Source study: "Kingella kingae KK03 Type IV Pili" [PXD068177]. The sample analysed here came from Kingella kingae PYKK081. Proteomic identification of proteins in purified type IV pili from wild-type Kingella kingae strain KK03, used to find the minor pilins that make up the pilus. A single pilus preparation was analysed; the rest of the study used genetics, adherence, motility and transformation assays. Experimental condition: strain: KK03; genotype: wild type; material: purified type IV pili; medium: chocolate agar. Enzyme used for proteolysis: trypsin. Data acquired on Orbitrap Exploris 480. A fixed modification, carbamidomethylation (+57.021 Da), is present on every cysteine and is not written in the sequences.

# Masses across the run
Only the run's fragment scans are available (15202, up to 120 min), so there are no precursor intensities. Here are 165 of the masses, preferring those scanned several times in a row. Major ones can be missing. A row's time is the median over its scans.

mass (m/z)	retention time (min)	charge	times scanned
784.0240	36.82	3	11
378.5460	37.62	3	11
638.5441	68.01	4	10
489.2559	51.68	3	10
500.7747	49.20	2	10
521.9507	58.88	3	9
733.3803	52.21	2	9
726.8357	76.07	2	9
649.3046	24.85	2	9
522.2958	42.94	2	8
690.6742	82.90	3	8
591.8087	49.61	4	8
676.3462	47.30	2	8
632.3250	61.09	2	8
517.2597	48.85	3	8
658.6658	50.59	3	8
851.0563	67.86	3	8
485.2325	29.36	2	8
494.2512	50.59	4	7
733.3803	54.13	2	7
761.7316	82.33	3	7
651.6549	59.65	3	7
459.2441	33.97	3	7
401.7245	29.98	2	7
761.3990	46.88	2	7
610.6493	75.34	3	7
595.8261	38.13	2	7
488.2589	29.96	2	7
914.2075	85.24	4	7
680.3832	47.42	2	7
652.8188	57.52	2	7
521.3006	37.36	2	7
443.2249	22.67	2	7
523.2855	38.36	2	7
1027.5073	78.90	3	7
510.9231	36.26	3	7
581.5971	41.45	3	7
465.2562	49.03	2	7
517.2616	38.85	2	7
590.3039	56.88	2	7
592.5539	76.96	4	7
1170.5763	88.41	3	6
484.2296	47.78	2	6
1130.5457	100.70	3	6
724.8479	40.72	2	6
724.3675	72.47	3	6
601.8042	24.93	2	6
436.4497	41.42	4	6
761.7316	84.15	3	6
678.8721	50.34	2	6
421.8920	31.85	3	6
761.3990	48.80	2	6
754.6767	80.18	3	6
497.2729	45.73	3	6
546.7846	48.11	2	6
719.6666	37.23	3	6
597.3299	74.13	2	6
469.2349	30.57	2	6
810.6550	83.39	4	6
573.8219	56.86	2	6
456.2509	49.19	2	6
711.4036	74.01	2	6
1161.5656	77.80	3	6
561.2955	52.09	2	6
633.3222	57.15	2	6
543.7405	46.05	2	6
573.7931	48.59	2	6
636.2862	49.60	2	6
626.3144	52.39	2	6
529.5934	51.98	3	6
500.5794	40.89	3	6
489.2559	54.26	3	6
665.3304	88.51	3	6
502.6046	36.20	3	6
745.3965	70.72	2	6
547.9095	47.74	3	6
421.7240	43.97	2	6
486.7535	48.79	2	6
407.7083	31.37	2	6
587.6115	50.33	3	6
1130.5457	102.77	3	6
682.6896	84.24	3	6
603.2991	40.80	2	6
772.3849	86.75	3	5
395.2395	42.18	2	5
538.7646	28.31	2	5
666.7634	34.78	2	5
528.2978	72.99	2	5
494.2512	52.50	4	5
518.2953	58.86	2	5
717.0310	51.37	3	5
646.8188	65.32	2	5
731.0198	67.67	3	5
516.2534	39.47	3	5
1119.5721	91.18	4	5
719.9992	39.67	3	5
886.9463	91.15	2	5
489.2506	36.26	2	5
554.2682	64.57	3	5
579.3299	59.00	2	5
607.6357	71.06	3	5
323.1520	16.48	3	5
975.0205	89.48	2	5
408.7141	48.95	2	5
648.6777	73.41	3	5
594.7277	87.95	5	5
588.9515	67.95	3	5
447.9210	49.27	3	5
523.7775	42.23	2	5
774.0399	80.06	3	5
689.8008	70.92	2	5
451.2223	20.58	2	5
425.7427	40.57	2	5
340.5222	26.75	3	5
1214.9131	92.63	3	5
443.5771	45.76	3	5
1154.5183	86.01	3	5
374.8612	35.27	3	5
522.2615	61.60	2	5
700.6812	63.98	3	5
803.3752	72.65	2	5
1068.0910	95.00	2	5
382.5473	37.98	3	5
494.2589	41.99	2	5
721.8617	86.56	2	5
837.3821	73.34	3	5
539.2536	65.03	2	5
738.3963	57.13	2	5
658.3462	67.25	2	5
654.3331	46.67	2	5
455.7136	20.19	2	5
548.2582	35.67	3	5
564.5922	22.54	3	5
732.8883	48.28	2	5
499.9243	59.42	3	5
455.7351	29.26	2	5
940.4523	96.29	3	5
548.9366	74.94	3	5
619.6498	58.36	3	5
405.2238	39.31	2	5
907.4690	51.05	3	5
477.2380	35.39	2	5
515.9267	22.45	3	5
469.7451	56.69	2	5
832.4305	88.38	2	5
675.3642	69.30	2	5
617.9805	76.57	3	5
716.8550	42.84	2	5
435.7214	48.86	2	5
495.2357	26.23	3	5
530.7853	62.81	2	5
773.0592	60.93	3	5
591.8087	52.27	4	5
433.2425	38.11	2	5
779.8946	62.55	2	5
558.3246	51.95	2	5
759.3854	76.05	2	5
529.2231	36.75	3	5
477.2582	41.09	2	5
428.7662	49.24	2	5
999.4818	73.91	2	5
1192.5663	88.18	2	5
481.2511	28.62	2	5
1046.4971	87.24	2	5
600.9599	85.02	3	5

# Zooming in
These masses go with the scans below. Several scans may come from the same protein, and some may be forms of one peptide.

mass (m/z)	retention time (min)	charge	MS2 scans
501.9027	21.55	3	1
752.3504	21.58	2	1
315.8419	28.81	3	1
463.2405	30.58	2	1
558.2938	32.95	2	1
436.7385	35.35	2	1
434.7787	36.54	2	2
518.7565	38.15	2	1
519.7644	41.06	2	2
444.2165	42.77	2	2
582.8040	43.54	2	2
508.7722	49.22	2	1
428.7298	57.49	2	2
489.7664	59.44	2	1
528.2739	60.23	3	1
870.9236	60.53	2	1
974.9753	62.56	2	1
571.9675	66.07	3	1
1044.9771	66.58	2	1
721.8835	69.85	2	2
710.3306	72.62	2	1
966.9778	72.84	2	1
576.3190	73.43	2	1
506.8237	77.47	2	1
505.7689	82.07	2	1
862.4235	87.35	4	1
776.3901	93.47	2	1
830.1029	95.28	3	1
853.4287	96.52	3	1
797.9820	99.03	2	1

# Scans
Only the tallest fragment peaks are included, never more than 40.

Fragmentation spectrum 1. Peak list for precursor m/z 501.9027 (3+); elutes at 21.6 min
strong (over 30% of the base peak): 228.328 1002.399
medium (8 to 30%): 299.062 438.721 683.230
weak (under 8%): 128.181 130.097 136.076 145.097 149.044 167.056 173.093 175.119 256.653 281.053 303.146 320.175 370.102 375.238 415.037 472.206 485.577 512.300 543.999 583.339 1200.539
Putative IDs: {"ATNQNDNYAHTVR": "probable"}
Source protein: Heme-repressible hemoglobin-binding protein (hgpA, A0AAX2J340)
Matched peaks: 136.076 = imm(Y); 145.097 = a2; 173.093 = b2; 175.119 = y1; 256.653 = y4++; 375.238 = y3; 512.300 = y4; 583.339 = y5; 1200.539 = y10-NH3

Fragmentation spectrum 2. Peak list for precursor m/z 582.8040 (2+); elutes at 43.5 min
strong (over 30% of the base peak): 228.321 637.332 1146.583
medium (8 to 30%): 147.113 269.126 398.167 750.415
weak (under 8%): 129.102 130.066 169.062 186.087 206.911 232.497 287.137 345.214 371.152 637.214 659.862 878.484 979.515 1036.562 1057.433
Putative IDs: {"QGTQIPYTTR": "confident"}
Source protein: PilQ (pilQ, B6SE80)
Matched peaks: 169.062 = b2-NH3; 186.087 = b2; 269.126 = b3-H2O; 287.137 = b3; 398.167 = b4-NH3; 637.332 = y5; 750.415 = y6; 878.484 = y7; 979.515 = y8; 1036.562 = y9

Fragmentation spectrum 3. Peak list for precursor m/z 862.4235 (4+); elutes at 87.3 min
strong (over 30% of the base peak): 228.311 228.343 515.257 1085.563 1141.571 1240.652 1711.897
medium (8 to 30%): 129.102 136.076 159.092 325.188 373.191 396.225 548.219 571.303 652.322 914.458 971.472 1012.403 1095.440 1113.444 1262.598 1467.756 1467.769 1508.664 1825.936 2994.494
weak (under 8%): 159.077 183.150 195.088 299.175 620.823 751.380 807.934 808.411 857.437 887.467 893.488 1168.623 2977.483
Putative IDs: {"GHATQEDGSETPINALNPFGAVVGLGYVHPENR": "probable"}
Source protein: Heme-repressible hemoglobin-binding protein (hgpA, A0AAX2J340)
Matched peaks: 136.076 = imm(Y); 195.088 = b2; 325.188 = internal-PIN; 373.191 = internal-PFGA; 396.225 = internal-PINA; 515.257 = y4; 548.219 = b11-H2O++; 571.303 = y16+++; 620.823 = y11++; 652.322 = y5; 751.380 = y6; 807.934 = y15++; 914.458 = y7; 971.472 = y8; 1012.403 = b10; 1095.440 = b11-H2O; 1113.444 = b11; 1141.571 = y10; 1240.652 = y11; 1467.769 = y14; 1508.664 = b15; 1711.897 = y16; 1825.936 = y17

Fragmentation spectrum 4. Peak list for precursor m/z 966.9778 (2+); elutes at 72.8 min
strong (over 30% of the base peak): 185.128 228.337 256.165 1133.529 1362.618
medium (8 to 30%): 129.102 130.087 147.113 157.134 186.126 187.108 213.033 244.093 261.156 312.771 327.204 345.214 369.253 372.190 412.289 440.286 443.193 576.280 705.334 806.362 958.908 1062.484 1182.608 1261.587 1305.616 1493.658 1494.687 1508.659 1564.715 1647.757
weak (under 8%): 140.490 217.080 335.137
Putative IDs: {"LAALAMTQAQQTEWENK": "confident"}
Source protein: Lipoprotein (NCTC10529_00671, A0AAX2J3J8)
Matched peaks: 129.102 = y1-H2O; 130.087 = y1-NH3; 147.113 = y1; 157.134 = a2; 185.128 = b2; 244.093 = internal-EN; 256.165 = b3; 261.156 = y2; 327.204 = internal-AALA; 369.253 = b4; 372.190 = y3-H2O; 412.289 = a5; 440.286 = b5; 576.280 = y4; 705.334 = y5; 806.362 = y6; 1062.484 = y8; 1133.529 = y9; 1261.587 = y10; 1362.618 = y11; 1493.658 = y12; 1564.715 = y13

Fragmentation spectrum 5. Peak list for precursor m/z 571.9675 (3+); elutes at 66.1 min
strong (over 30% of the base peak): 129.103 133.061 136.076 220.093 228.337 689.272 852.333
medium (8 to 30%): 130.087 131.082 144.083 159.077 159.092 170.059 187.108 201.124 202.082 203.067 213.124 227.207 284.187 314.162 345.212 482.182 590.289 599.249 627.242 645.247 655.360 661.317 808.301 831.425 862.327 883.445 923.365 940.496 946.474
Putative IDs: {"DRVAVNIDGLAQAESR": "probable"}
Source protein: Heme-repressible hemoglobin-binding protein (hgpA, A0AAX2J340)
Matched peaks: 590.289 = y5; 655.360 = b6; 661.317 = y6; 831.425 = y8; 940.496 = b9; 946.474 = y9

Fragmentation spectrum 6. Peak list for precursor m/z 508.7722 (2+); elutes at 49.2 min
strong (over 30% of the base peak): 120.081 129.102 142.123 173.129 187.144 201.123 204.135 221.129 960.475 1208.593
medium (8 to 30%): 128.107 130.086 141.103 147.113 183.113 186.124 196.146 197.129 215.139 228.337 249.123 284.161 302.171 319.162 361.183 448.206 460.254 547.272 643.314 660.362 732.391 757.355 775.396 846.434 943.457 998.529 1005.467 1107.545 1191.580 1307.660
Putative IDs: {"QLDSIVGER": "likely"}
Source protein: Keratin, type II cytoskeletal 5 (KRT5, P13647, Homo sapiens) (or a close relative), a common contaminant, if the peptide is right
Matched peaks: 361.183 = y3; 460.254 = y4; 660.362 = y6; 775.396 = y7

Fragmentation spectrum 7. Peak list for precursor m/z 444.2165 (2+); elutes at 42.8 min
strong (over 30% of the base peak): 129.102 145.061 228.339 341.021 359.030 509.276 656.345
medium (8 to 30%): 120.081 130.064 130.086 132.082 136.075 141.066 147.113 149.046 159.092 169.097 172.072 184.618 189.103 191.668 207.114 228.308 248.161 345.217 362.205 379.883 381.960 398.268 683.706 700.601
Putative IDs: {"SGSFFNTK": "confident"}
Source protein: Heme-repressible hemoglobin-binding protein (hgpA, A0AAX2J340)
Matched peaks: 120.081 = imm(F); 129.102 = y1-H2O; 130.086 = y1-NH3; 145.061 = b2; 147.113 = y1; 248.161 = y2; 362.205 = y3; 509.276 = y4; 656.345 = y5

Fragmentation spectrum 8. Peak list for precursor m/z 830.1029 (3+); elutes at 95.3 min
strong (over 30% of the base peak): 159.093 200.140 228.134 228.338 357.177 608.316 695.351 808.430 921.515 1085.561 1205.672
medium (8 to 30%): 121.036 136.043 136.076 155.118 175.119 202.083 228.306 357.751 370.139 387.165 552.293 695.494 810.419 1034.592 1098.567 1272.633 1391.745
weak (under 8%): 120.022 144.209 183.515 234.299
Putative IDs: {"NIEIGLSNQGAWGNILLSGFQTR": "probable"}
Source protein: Heme-repressible hemoglobin-binding protein (hgpA, A0AAX2J340)
Matched peaks: 159.093 = imm(W); 175.119 = y1; 200.140 = a2; 202.083 = internal-SN; 228.134 = b2; 357.177 = b3; 387.165 = internal-SNQG; 608.316 = y5; 695.351 = y6; 808.430 = y7; 921.515 = y8; 1034.592 = y9; 1205.672 = y11; 1391.745 = y12

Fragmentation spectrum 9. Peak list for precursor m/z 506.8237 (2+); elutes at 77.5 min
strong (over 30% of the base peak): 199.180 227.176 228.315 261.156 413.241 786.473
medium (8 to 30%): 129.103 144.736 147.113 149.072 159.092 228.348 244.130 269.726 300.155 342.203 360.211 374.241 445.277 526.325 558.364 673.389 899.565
Putative IDs: {"IILDIAINK": "confident"}
Source protein: PilQ (pilQ, B6SE80)
Matched peaks: 129.103 = y1-H2O; 147.113 = y1; 199.180 = a2; 227.176 = b2; 244.130 = y2-NH3; 261.156 = y2; 300.155 = internal-DIA; 342.203 = internal-ILD; 374.241 = y3; 413.241 = internal-LDIA; 445.277 = y4; 558.364 = y5; 673.389 = y6; 786.473 = y7; 899.565 = y8

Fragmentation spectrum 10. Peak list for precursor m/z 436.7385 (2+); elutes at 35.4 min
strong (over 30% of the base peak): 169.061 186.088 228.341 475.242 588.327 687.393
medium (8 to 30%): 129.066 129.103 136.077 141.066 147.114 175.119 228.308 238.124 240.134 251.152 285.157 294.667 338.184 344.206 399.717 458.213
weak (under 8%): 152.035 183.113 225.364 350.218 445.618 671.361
Putative IDs: unidentified

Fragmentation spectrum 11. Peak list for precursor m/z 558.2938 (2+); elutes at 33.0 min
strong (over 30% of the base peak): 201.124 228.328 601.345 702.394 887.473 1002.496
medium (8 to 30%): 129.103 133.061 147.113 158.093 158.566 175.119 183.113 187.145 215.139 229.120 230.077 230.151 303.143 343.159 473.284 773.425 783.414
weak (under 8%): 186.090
Putative IDs: {"IDNATGAGLQR": "confident"}
Source protein: Heme-repressible hemoglobin-binding protein (hgpA, A0AAX2J340)
Matched peaks: 158.093 = y1-NH3; 175.119 = y1; 201.124 = a2; 229.120 = b2; 230.077 = internal-DN; 343.159 = b3; 473.284 = y4; 601.345 = y6; 702.394 = y7; 773.425 = y8; 887.473 = y9; 1002.496 = y10

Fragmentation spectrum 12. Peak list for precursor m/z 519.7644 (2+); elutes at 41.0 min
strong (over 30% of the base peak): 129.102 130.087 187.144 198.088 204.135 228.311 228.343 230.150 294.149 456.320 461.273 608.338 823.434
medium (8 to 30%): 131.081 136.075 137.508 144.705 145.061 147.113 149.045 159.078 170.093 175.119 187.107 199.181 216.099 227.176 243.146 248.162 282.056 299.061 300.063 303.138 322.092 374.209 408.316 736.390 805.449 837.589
Putative IDs: {"GSASQFGSLGK": "confident"}
Source protein: Heme-repressible hemoglobin-binding protein (hgpA, A0AAX2J340)
Matched peaks: 129.102 = y1-H2O; 130.087 = y1-NH3; 145.061 = b2; 147.113 = y1; 187.107 = y2-NH3; 198.088 = b3-H2O; 204.135 = y2; 216.099 = b3; 461.273 = y5; 608.338 = y6; 823.434 = y8

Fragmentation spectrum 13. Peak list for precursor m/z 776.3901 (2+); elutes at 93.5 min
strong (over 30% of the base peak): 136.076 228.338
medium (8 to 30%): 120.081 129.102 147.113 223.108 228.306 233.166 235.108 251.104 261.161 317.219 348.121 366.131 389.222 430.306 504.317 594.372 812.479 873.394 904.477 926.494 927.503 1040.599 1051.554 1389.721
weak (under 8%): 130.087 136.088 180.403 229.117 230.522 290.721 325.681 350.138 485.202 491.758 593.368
Putative IDs: {"YSDFIDFAYIGLK": "confident"}
Source protein: Heme-repressible hemoglobin-binding protein (hgpA, A0AAX2J340)
Matched peaks: 120.081 = imm(F); 129.102 = y1-H2O; 130.087 = y1-NH3; 136.076 = imm(Y); 147.113 = y1; 223.108 = a2; 229.117 = internal-ID; 233.166 = internal-FI-CO; 235.108 = internal-AY; 251.104 = b2; 261.161 = internal-FI; 317.219 = y3; 348.121 = b3-H2O; 350.138 = internal-SDF; 366.131 = b3; 430.306 = y4; 593.368 = y5; 926.494 = y8

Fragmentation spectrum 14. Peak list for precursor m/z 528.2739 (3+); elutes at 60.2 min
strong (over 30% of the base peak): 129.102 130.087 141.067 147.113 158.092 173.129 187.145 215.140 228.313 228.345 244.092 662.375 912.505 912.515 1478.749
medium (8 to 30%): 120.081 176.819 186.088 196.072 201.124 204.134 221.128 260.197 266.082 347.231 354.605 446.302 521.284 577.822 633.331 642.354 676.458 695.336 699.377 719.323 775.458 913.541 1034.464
Putative IDs: {"NANELEHISEVSIK": "confident"}
Source protein: Heme-repressible hemoglobin-binding protein (hgpA, A0AAX2J340)
Matched peaks: 129.102 = y1-H2O; 130.087 = y1-NH3; 147.113 = y1; 158.092 = a2; 173.129 = internal-IS-CO; 186.088 = b2; 201.124 = internal-IS; 215.140 = y4-NH3++; 244.092 = internal-NE; 260.197 = y2; 347.231 = y3; 446.302 = y4; 521.284 = y9++; 577.822 = y10++; 633.331 = y11-H2O++; 642.354 = y11++; 662.375 = y6; 699.377 = y12++; 775.458 = y7; 912.515 = y8

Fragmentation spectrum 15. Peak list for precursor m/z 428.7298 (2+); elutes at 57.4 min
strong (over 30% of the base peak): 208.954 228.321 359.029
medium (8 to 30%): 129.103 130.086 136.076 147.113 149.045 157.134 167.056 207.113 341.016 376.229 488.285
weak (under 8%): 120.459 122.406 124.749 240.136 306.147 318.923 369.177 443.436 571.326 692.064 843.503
Putative IDs: none found

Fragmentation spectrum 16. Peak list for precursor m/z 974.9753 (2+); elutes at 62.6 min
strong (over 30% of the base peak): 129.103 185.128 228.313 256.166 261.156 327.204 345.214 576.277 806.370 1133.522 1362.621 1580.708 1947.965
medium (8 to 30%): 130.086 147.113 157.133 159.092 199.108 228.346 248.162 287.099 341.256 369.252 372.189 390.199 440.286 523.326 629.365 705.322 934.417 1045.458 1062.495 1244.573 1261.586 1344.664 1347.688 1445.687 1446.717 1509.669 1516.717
Against scan 4, this peptide measures about 15.99 Da heavier. Shared peaks include scan 4's y2, y4, y5, y6, y8, y9, y10 and y11. Shifted by that mass: scan 4's y12 to 1509.669, y13 to 1580.708.
Putative IDs: {"LAALAM[+15.9949]TQAQQTEWENK": "confident"}
Source protein: Lipoprotein (NCTC10529_00671, A0AAX2J3J8)
Matched peaks: 129.103 = y1-H2O; 130.086 = y1-NH3; 147.113 = y1; 157.133 = a2; 159.092 = imm(W); 185.128 = b2; 256.166 = b3; 261.156 = y2; 327.204 = internal-AALA; 341.256 = a4; 369.252 = b4; 372.189 = y3-H2O; 390.199 = y3; 440.286 = b5; 523.326 = b6-CH4SO; 576.277 = y4; 705.322 = y5; 806.370 = y6; 934.417 = y7; 1045.458 = y8-NH3; 1062.495 = y8; 1133.522 = y9; 1261.586 = y10; 1362.621 = y11; 1509.669 = y12; 1580.708 = y13

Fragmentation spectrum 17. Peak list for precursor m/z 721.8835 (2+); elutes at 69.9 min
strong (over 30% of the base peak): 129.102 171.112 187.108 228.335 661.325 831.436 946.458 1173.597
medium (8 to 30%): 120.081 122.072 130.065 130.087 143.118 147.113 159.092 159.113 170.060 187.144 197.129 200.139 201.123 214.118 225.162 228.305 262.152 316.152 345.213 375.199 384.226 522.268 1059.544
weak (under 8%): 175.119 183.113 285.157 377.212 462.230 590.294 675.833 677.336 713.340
Compared with scan 5, this peptide measures about 271.13 Da lighter. Recurring here: that scan's y5, y6, y8 and y9. Moved by the same mass: that scan's b6 to 384.226 (b4 here).
Putative IDs: {"VAVNIDGLAQAESR": "confident"}
Source protein: Heme-repressible hemoglobin-binding protein (hgpA, A0AAX2J340)
Matched peaks: 143.118 = a2; 171.112 = b2; 175.119 = y1; 214.118 = internal-VN; 262.152 = y2; 285.157 = internal-AVN; 384.226 = b4; 462.230 = y4; 590.294 = y5; 661.325 = y6; 831.436 = y8; 946.458 = y9; 1059.544 = y10; 1173.597 = y11

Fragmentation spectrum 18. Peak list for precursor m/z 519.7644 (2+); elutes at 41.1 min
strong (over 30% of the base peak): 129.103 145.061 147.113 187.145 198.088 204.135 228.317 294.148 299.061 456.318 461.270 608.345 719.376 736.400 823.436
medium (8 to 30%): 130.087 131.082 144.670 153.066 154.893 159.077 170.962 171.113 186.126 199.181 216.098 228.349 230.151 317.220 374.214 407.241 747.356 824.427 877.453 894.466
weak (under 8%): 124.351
The same precursor as scan 12 and at about the same time. The peaks in common include scan 12's b2, b3, y1, y2, y5, y6 and y8.
Putative IDs: {"GSASQFGSLGK": "confident"}
Source protein: Heme-repressible hemoglobin-binding protein (hgpA, A0AAX2J340)
Matched peaks: 129.103 = y1-H2O; 130.087 = y1-NH3; 131.082 = internal-SA-CO; 145.061 = b2; 147.113 = y1; 159.077 = internal-SA; 171.113 = internal-LG; 186.126 = y2-H2O; 198.088 = b3-H2O; 204.135 = y2; 216.098 = b3; 317.220 = y3; 461.270 = y5; 608.345 = y6; 719.376 = y7-NH3; 736.400 = y7; 823.436 = y8; 877.453 = y9-NH3; 894.466 = y9

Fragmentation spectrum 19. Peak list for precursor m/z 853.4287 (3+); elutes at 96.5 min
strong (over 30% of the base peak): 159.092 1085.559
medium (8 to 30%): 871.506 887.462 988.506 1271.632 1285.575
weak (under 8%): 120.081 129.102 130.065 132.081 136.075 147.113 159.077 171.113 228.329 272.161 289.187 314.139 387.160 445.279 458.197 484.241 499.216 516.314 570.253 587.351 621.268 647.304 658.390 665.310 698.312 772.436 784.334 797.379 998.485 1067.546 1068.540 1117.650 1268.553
Putative IDs: {"FNATSYAVSADWQFVPGWTLLGK": "possible"}
Source protein: Heme-repressible hemoglobin-binding protein (hgpA, A0AAX2J340), if the peptide is right
Matched peaks: 120.081 = imm(F); 129.102 = y1-H2O; 136.075 = imm(Y); 147.113 = y1; 159.092 = imm(W); 871.506 = y8; 1117.650 = y10
Probable second peptide in the scan: SALTEYYASNNAWPTDNAAAGVAAK, 3+, precursor 852.74. Ions: 159.077 = b2; 272.161 = b3; 289.187 = y3; 445.279 = y5; 516.314 = y6; 587.351 = y7; 658.390 = y8; 665.310 = b6; 772.436 = y9; 887.462 = y10; 988.506 = y11; 1085.559 = y12; 1271.632 = y13; 1285.575 = b12

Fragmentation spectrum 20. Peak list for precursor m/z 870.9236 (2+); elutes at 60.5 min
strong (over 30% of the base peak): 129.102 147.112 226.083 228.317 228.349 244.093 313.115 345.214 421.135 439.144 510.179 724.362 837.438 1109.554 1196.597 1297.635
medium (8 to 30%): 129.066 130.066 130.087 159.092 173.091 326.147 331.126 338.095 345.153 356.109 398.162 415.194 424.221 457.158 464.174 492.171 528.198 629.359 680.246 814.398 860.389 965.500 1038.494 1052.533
Putative IDs: {"GADSITSGSGALGGSVNYK": "confident"}
Source protein: Heme-repressible hemoglobin-binding protein (hgpA, A0AAX2J340)
Matched peaks: 129.066 = b2; 129.102 = y1-H2O; 130.087 = y1-NH3; 147.112 = y1; 226.083 = b3-H2O; 244.093 = b3; 313.115 = b4-H2O; 331.126 = b4; 424.221 = y3; 724.362 = y7; 837.438 = y8; 965.500 = y10; 1052.533 = y11; 1109.554 = y12; 1196.597 = y13; 1297.635 = y14

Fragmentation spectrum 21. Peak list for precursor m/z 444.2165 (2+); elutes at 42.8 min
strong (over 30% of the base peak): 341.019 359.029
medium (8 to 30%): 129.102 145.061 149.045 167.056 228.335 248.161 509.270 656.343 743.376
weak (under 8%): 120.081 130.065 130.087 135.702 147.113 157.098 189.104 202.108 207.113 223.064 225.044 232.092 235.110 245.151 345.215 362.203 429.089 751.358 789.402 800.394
Same precursor as scan 7 and at about the same time. Recurring here: scan 7's b2, y1, y2, y3, y4 and y5.
Putative IDs: {"SGSFFNTK": "confident"}
Source protein: Heme-repressible hemoglobin-binding protein (hgpA, A0AAX2J340)
Matched peaks: 120.081 = imm(F); 129.102 = y1-H2O; 130.087 = y1-NH3; 145.061 = b2; 147.113 = y1; 232.092 = b3; 248.161 = y2; 362.203 = y3; 509.270 = y4; 656.343 = y5; 743.376 = y6; 800.394 = y7

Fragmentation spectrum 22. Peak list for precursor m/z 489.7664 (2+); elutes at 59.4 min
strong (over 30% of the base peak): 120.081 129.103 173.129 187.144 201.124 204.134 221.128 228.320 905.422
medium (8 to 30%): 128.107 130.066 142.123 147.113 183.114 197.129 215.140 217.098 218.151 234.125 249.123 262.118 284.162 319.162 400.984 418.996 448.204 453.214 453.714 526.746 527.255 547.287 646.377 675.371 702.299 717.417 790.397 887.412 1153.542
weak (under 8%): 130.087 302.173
Putative IDs: {"NFAVSLEAK": "likely"}
Source protein: Heme-repressible hemoglobin-binding protein (hgpA, A0AAX2J340), if the peptide is right
Matched peaks: 120.081 = imm(F); 129.103 = y1-H2O; 130.087 = y1-NH3; 147.113 = y1; 201.124 = y2-NH3; 218.151 = y2; 234.125 = a2; 262.118 = b2; 646.377 = y6; 717.417 = y7

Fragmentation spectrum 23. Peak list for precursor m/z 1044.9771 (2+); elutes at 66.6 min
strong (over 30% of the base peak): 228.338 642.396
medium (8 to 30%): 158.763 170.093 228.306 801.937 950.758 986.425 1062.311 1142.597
Putative IDs: {"DEPDYNNVNAEGEPGIVTR": "possible"}
Source protein: PilQ (pilQ, B6SE80), if the peptide is right
Matched peaks: 642.396 = y6; 1142.597 = y11

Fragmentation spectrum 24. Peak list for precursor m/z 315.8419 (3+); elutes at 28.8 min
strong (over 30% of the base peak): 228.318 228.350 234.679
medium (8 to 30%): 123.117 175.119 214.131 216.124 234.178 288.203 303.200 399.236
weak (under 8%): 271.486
Putative IDs: {"GRLDSELR": "likely"}
Source protein: Keratin, type II cytoskeletal 5 (KRT5, P13647, Homo sapiens) (or a close relative), a common contaminant, if the peptide is right
Matched peaks: 175.119 = y1; 214.131 = b2; 288.203 = y2; 399.236 = y3-H2O

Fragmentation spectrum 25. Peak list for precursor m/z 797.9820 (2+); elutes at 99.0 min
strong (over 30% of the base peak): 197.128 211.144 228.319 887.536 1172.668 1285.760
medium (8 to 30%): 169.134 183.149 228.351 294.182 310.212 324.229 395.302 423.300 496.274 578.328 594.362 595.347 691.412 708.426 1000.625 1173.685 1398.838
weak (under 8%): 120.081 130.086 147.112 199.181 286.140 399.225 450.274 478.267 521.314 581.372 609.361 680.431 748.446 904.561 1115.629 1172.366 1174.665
Putative IDs: {"VPLLGDIPVLGNLFK": "confident"}
Source protein: PilQ (pilQ, B6SE80)
Matched peaks: 120.081 = imm(F); 130.086 = y1-NH3; 147.112 = y1; 169.134 = a2; 183.149 = internal-PL-CO; 197.128 = b2; 211.144 = internal-PL; 286.140 = internal-LGD; 294.182 = y2; 310.212 = b3; 324.229 = internal-PLL; 395.302 = a4; 399.225 = internal-LLGD; 423.300 = b4; 496.274 = internal-PLLGD; 521.314 = y4; 578.328 = y5; 594.362 = internal-PVLGNL; 595.347 = b6; 609.361 = internal-PLLGDI; 680.431 = a7; 691.412 = y6; 708.426 = b7; 748.446 = y14++; 887.536 = y8; 904.561 = b9; 1000.625 = y9; 1115.629 = y10; 1172.668 = y11; 1285.760 = y12; 1398.838 = y13

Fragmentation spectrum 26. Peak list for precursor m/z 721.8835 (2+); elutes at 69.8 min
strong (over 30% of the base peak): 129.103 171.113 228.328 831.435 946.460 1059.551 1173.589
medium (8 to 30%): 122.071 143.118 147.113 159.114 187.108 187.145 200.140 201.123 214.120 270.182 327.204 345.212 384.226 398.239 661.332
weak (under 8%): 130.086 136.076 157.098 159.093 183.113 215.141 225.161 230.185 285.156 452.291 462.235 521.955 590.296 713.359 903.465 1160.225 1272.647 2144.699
Same precursor as scan 17 and at about the same time. Shared peaks include that scan's b4, y4, y5, y6, y8, y9, y10 and y11.
Putative IDs: {"VAVNIDGLAQAESR": "confident"}
Source protein: Heme-repressible hemoglobin-binding protein (hgpA, A0AAX2J340)
Matched peaks: 143.118 = a2; 171.113 = b2; 214.120 = internal-VN; 270.182 = b3; 285.156 = internal-AVN; 327.204 = internal-VNI; 384.226 = b4; 398.239 = internal-AVNI; 462.235 = y4; 590.296 = y5; 661.332 = y6; 713.359 = precursor-NH3++; 831.435 = y8; 946.460 = y9; 1059.551 = y10; 1173.589 = y11; 1272.647 = y12

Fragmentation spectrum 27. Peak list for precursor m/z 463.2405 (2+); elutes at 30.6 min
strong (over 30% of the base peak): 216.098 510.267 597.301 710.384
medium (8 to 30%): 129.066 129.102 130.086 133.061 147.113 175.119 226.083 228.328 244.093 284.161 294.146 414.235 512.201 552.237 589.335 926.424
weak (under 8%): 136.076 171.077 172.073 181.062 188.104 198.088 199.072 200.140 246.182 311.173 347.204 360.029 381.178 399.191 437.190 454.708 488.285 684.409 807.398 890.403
Putative IDs: {"TNISYTAR": "confident"}
Source protein: Heme-repressible hemoglobin-binding protein (hgpA, A0AAX2J340)
Matched peaks: 136.076 = imm(Y); 175.119 = y1; 188.104 = a2; 198.088 = b2-H2O; 199.072 = b2-NH3; 216.098 = b2; 311.173 = b3-H2O; 347.204 = y3; 399.191 = b4-NH3; 510.267 = y4; 597.301 = y5; 710.384 = y6; 807.398 = y7-NH3

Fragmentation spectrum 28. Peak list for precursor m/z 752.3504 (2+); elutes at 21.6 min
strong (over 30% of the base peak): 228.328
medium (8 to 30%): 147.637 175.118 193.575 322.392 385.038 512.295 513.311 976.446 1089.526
Putative IDs: {"ATNQNDNYAHTVR": "probable"}
Source protein: Heme-repressible hemoglobin-binding protein (hgpA, A0AAX2J340)
Matched peaks: 175.118 = y1; 512.295 = y4; 1089.526 = y9

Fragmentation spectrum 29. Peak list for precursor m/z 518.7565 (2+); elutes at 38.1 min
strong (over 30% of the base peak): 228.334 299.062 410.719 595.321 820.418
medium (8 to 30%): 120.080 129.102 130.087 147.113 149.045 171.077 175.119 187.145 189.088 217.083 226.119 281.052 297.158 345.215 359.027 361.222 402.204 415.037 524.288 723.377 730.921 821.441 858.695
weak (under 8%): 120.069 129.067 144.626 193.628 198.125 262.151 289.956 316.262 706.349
Putative IDs: {"TDPQAYVSR": "confident"}
Source protein: Heme-repressible hemoglobin-binding protein (hgpA, A0AAX2J340)
Matched peaks: 175.119 = y1; 189.088 = a2; 217.083 = b2; 262.151 = y2; 297.158 = internal-PQA; 361.222 = y3; 402.204 = y7-NH3++; 410.719 = y7++; 524.288 = y4; 595.321 = y5; 706.349 = y6-NH3; 723.377 = y6; 820.418 = y7

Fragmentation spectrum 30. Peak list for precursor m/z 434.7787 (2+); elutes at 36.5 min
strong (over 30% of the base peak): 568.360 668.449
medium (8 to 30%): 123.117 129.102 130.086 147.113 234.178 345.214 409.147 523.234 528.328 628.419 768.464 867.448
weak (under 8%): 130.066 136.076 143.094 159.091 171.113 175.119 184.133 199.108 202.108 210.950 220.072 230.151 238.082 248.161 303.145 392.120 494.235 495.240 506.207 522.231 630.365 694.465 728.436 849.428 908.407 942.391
Putative IDs: no confident match

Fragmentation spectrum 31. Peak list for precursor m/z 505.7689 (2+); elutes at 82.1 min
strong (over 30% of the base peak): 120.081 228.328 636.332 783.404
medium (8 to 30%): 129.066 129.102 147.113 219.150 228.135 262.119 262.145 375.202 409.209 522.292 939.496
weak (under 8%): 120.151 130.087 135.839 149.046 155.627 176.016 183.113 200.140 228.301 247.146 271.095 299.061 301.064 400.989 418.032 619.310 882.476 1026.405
Putative IDs: {"AGVFNLFDK": "confident"}
Source protein: Heme-repressible hemoglobin-binding protein (hgpA, A0AAX2J340)
Matched peaks: 120.081 = imm(F); 129.066 = b2; 129.102 = y1-H2O; 130.087 = y1-NH3; 147.113 = y1; 200.140 = a3; 219.150 = internal-VF-CO; 228.135 = b3; 247.146 = internal-VF; 262.119 = internal-FN; 375.202 = b4; 409.209 = y3; 522.292 = y4; 619.310 = y5-NH3; 636.332 = y5; 783.404 = y6; 882.476 = y7; 939.496 = y8

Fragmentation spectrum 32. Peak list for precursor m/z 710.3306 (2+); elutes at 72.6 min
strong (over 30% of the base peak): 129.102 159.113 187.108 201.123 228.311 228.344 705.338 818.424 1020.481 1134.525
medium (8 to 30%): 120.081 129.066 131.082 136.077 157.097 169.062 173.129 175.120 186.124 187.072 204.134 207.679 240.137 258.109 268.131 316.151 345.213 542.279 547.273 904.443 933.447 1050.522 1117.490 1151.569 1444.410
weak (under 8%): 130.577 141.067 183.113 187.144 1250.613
Putative IDs: {"EGVNSDIYYGFR": "confident"}
Source protein: Heme-repressible hemoglobin-binding protein (hgpA, A0AAX2J340)
Matched peaks: 120.081 = imm(F); 136.077 = imm(Y); 169.062 = b2-H2O; 175.120 = y1; 187.072 = b2; 268.131 = b3-H2O; 542.279 = y4; 705.338 = y5; 818.424 = y6; 933.447 = y7; 1020.481 = y8; 1117.490 = y9-NH3; 1134.525 = y9
Probable second peptide in the scan: SVEVGAEGTGAAGTGKITVTFNNKVEDGK, 4+, precursor 709.86. Ions: 187.108 = b2; 204.134 = y2; 316.151 = b3; 547.273 = y5; 1050.522 = y9; 1151.569 = y10

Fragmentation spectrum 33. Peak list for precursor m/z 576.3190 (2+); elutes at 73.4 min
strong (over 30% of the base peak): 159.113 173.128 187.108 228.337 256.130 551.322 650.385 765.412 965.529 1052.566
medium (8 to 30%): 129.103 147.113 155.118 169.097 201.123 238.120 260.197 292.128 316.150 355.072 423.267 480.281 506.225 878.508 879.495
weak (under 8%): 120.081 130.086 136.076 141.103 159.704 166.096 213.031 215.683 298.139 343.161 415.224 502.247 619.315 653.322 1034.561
Putative IDs: {"VSSIDVAGYLK": "confident"}
Source protein: Heme-repressible hemoglobin-binding protein (hgpA, A0AAX2J340)
Matched peaks: 129.103 = y1-H2O; 130.086 = y1-NH3; 136.076 = imm(Y); 147.113 = y1; 159.113 = a2; 169.097 = b2-H2O; 173.128 = internal-SI-CO; 187.108 = b2; 201.123 = internal-SI; 256.130 = b3-H2O; 260.197 = y2; 292.128 = internal-AGY; 298.139 = internal-SID-H2O; 316.150 = internal-SID; 343.161 = internal-DVAG; 423.267 = y3; 480.281 = y4; 502.247 = b5; 551.322 = y5; 650.385 = y6; 765.412 = y7; 878.508 = y8; 965.529 = y9; 1034.561 = y10-H2O; 1052.566 = y10

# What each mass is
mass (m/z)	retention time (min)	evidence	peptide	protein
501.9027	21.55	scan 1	ATNQNDNYAHTVR	hgpA
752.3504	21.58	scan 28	ATNQNDNYAHTVR	hgpA
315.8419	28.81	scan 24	GRLDSELR (uncertain)	KRT5 of Homo sapiens (or a close relative), a contaminant, if the peptide is right
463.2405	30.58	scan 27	TNISYTAR	hgpA
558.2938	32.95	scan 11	IDNATGAGLQR	hgpA
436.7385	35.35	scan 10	unknown	-
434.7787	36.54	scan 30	unknown	-
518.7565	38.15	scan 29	TDPQAYVSR	hgpA
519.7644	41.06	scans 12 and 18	GSASQFGSLGK	hgpA
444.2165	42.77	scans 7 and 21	SGSFFNTK	hgpA
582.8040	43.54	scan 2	QGTQIPYTTR	pilQ
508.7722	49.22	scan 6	QLDSIVGER (uncertain)	KRT5 of Homo sapiens (or a close relative), a contaminant, if the peptide is right
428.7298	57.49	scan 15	unknown	-
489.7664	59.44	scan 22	NFAVSLEAK (uncertain)	hgpA, if the peptide is right
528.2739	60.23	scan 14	NANELEHISEVSIK	hgpA
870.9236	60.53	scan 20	GADSITSGSGALGGSVNYK	hgpA
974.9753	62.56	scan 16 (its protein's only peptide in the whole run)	LAALAM[+15.9949]TQAQQTEWENK	Lipoprotein (A0AAX2J3J8) (rests on one peptide)
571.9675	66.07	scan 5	DRVAVNIDGLAQAESR	hgpA
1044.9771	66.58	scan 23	DEPDYNNVNAEGEPGIVTR (uncertain)	pilQ, if the peptide is right
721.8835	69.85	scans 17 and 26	VAVNIDGLAQAESR	hgpA
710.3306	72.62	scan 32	EGVNSDIYYGFR	hgpA
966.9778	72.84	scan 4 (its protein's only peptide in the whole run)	LAALAMTQAQQTEWENK	Lipoprotein (A0AAX2J3J8) (rests on one peptide)
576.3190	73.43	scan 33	VSSIDVAGYLK	hgpA
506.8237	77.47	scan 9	IILDIAINK	pilQ
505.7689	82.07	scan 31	AGVFNLFDK	hgpA
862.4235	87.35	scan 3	GHATQEDGSETPINALNPFGAVVGLGYVHPENR	hgpA
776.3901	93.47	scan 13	YSDFIDFAYIGLK	hgpA
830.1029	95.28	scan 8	NIEIGLSNQGAWGNILLSGFQTR	hgpA
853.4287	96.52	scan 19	FNATSYAVSADWQFVPGWTLLGK (uncertain)	hgpA, if the peptide is right
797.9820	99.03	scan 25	VPLLGDIPVLGNLFK	pilQ

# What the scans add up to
- Scans 1, 3, 5, 7, 8, 11, 12, 13, 14, 17, 18, 20, 21, 26, 27, 28, 29, 31, 32 and 33: 16 peptides of Heme-repressible hemoglobin-binding protein (hgpA, A0AAX2J340). These scans cover residues 92-107, 127-140, 142-160, 190-200, 241-251, 256-264, 366-377, 412-424, 559-602, 657-689, 694-701, 746-754 and 774-784 of its 800 residues. Scans 19 and 22 may belong here too.
- Scans 2, 9 and 25: 3 peptides of PilQ (pilQ, B6SE80). These scans cover residues 561-570, 599-607 and 657-671 of its 700 residues. Scan 23 may belong here too.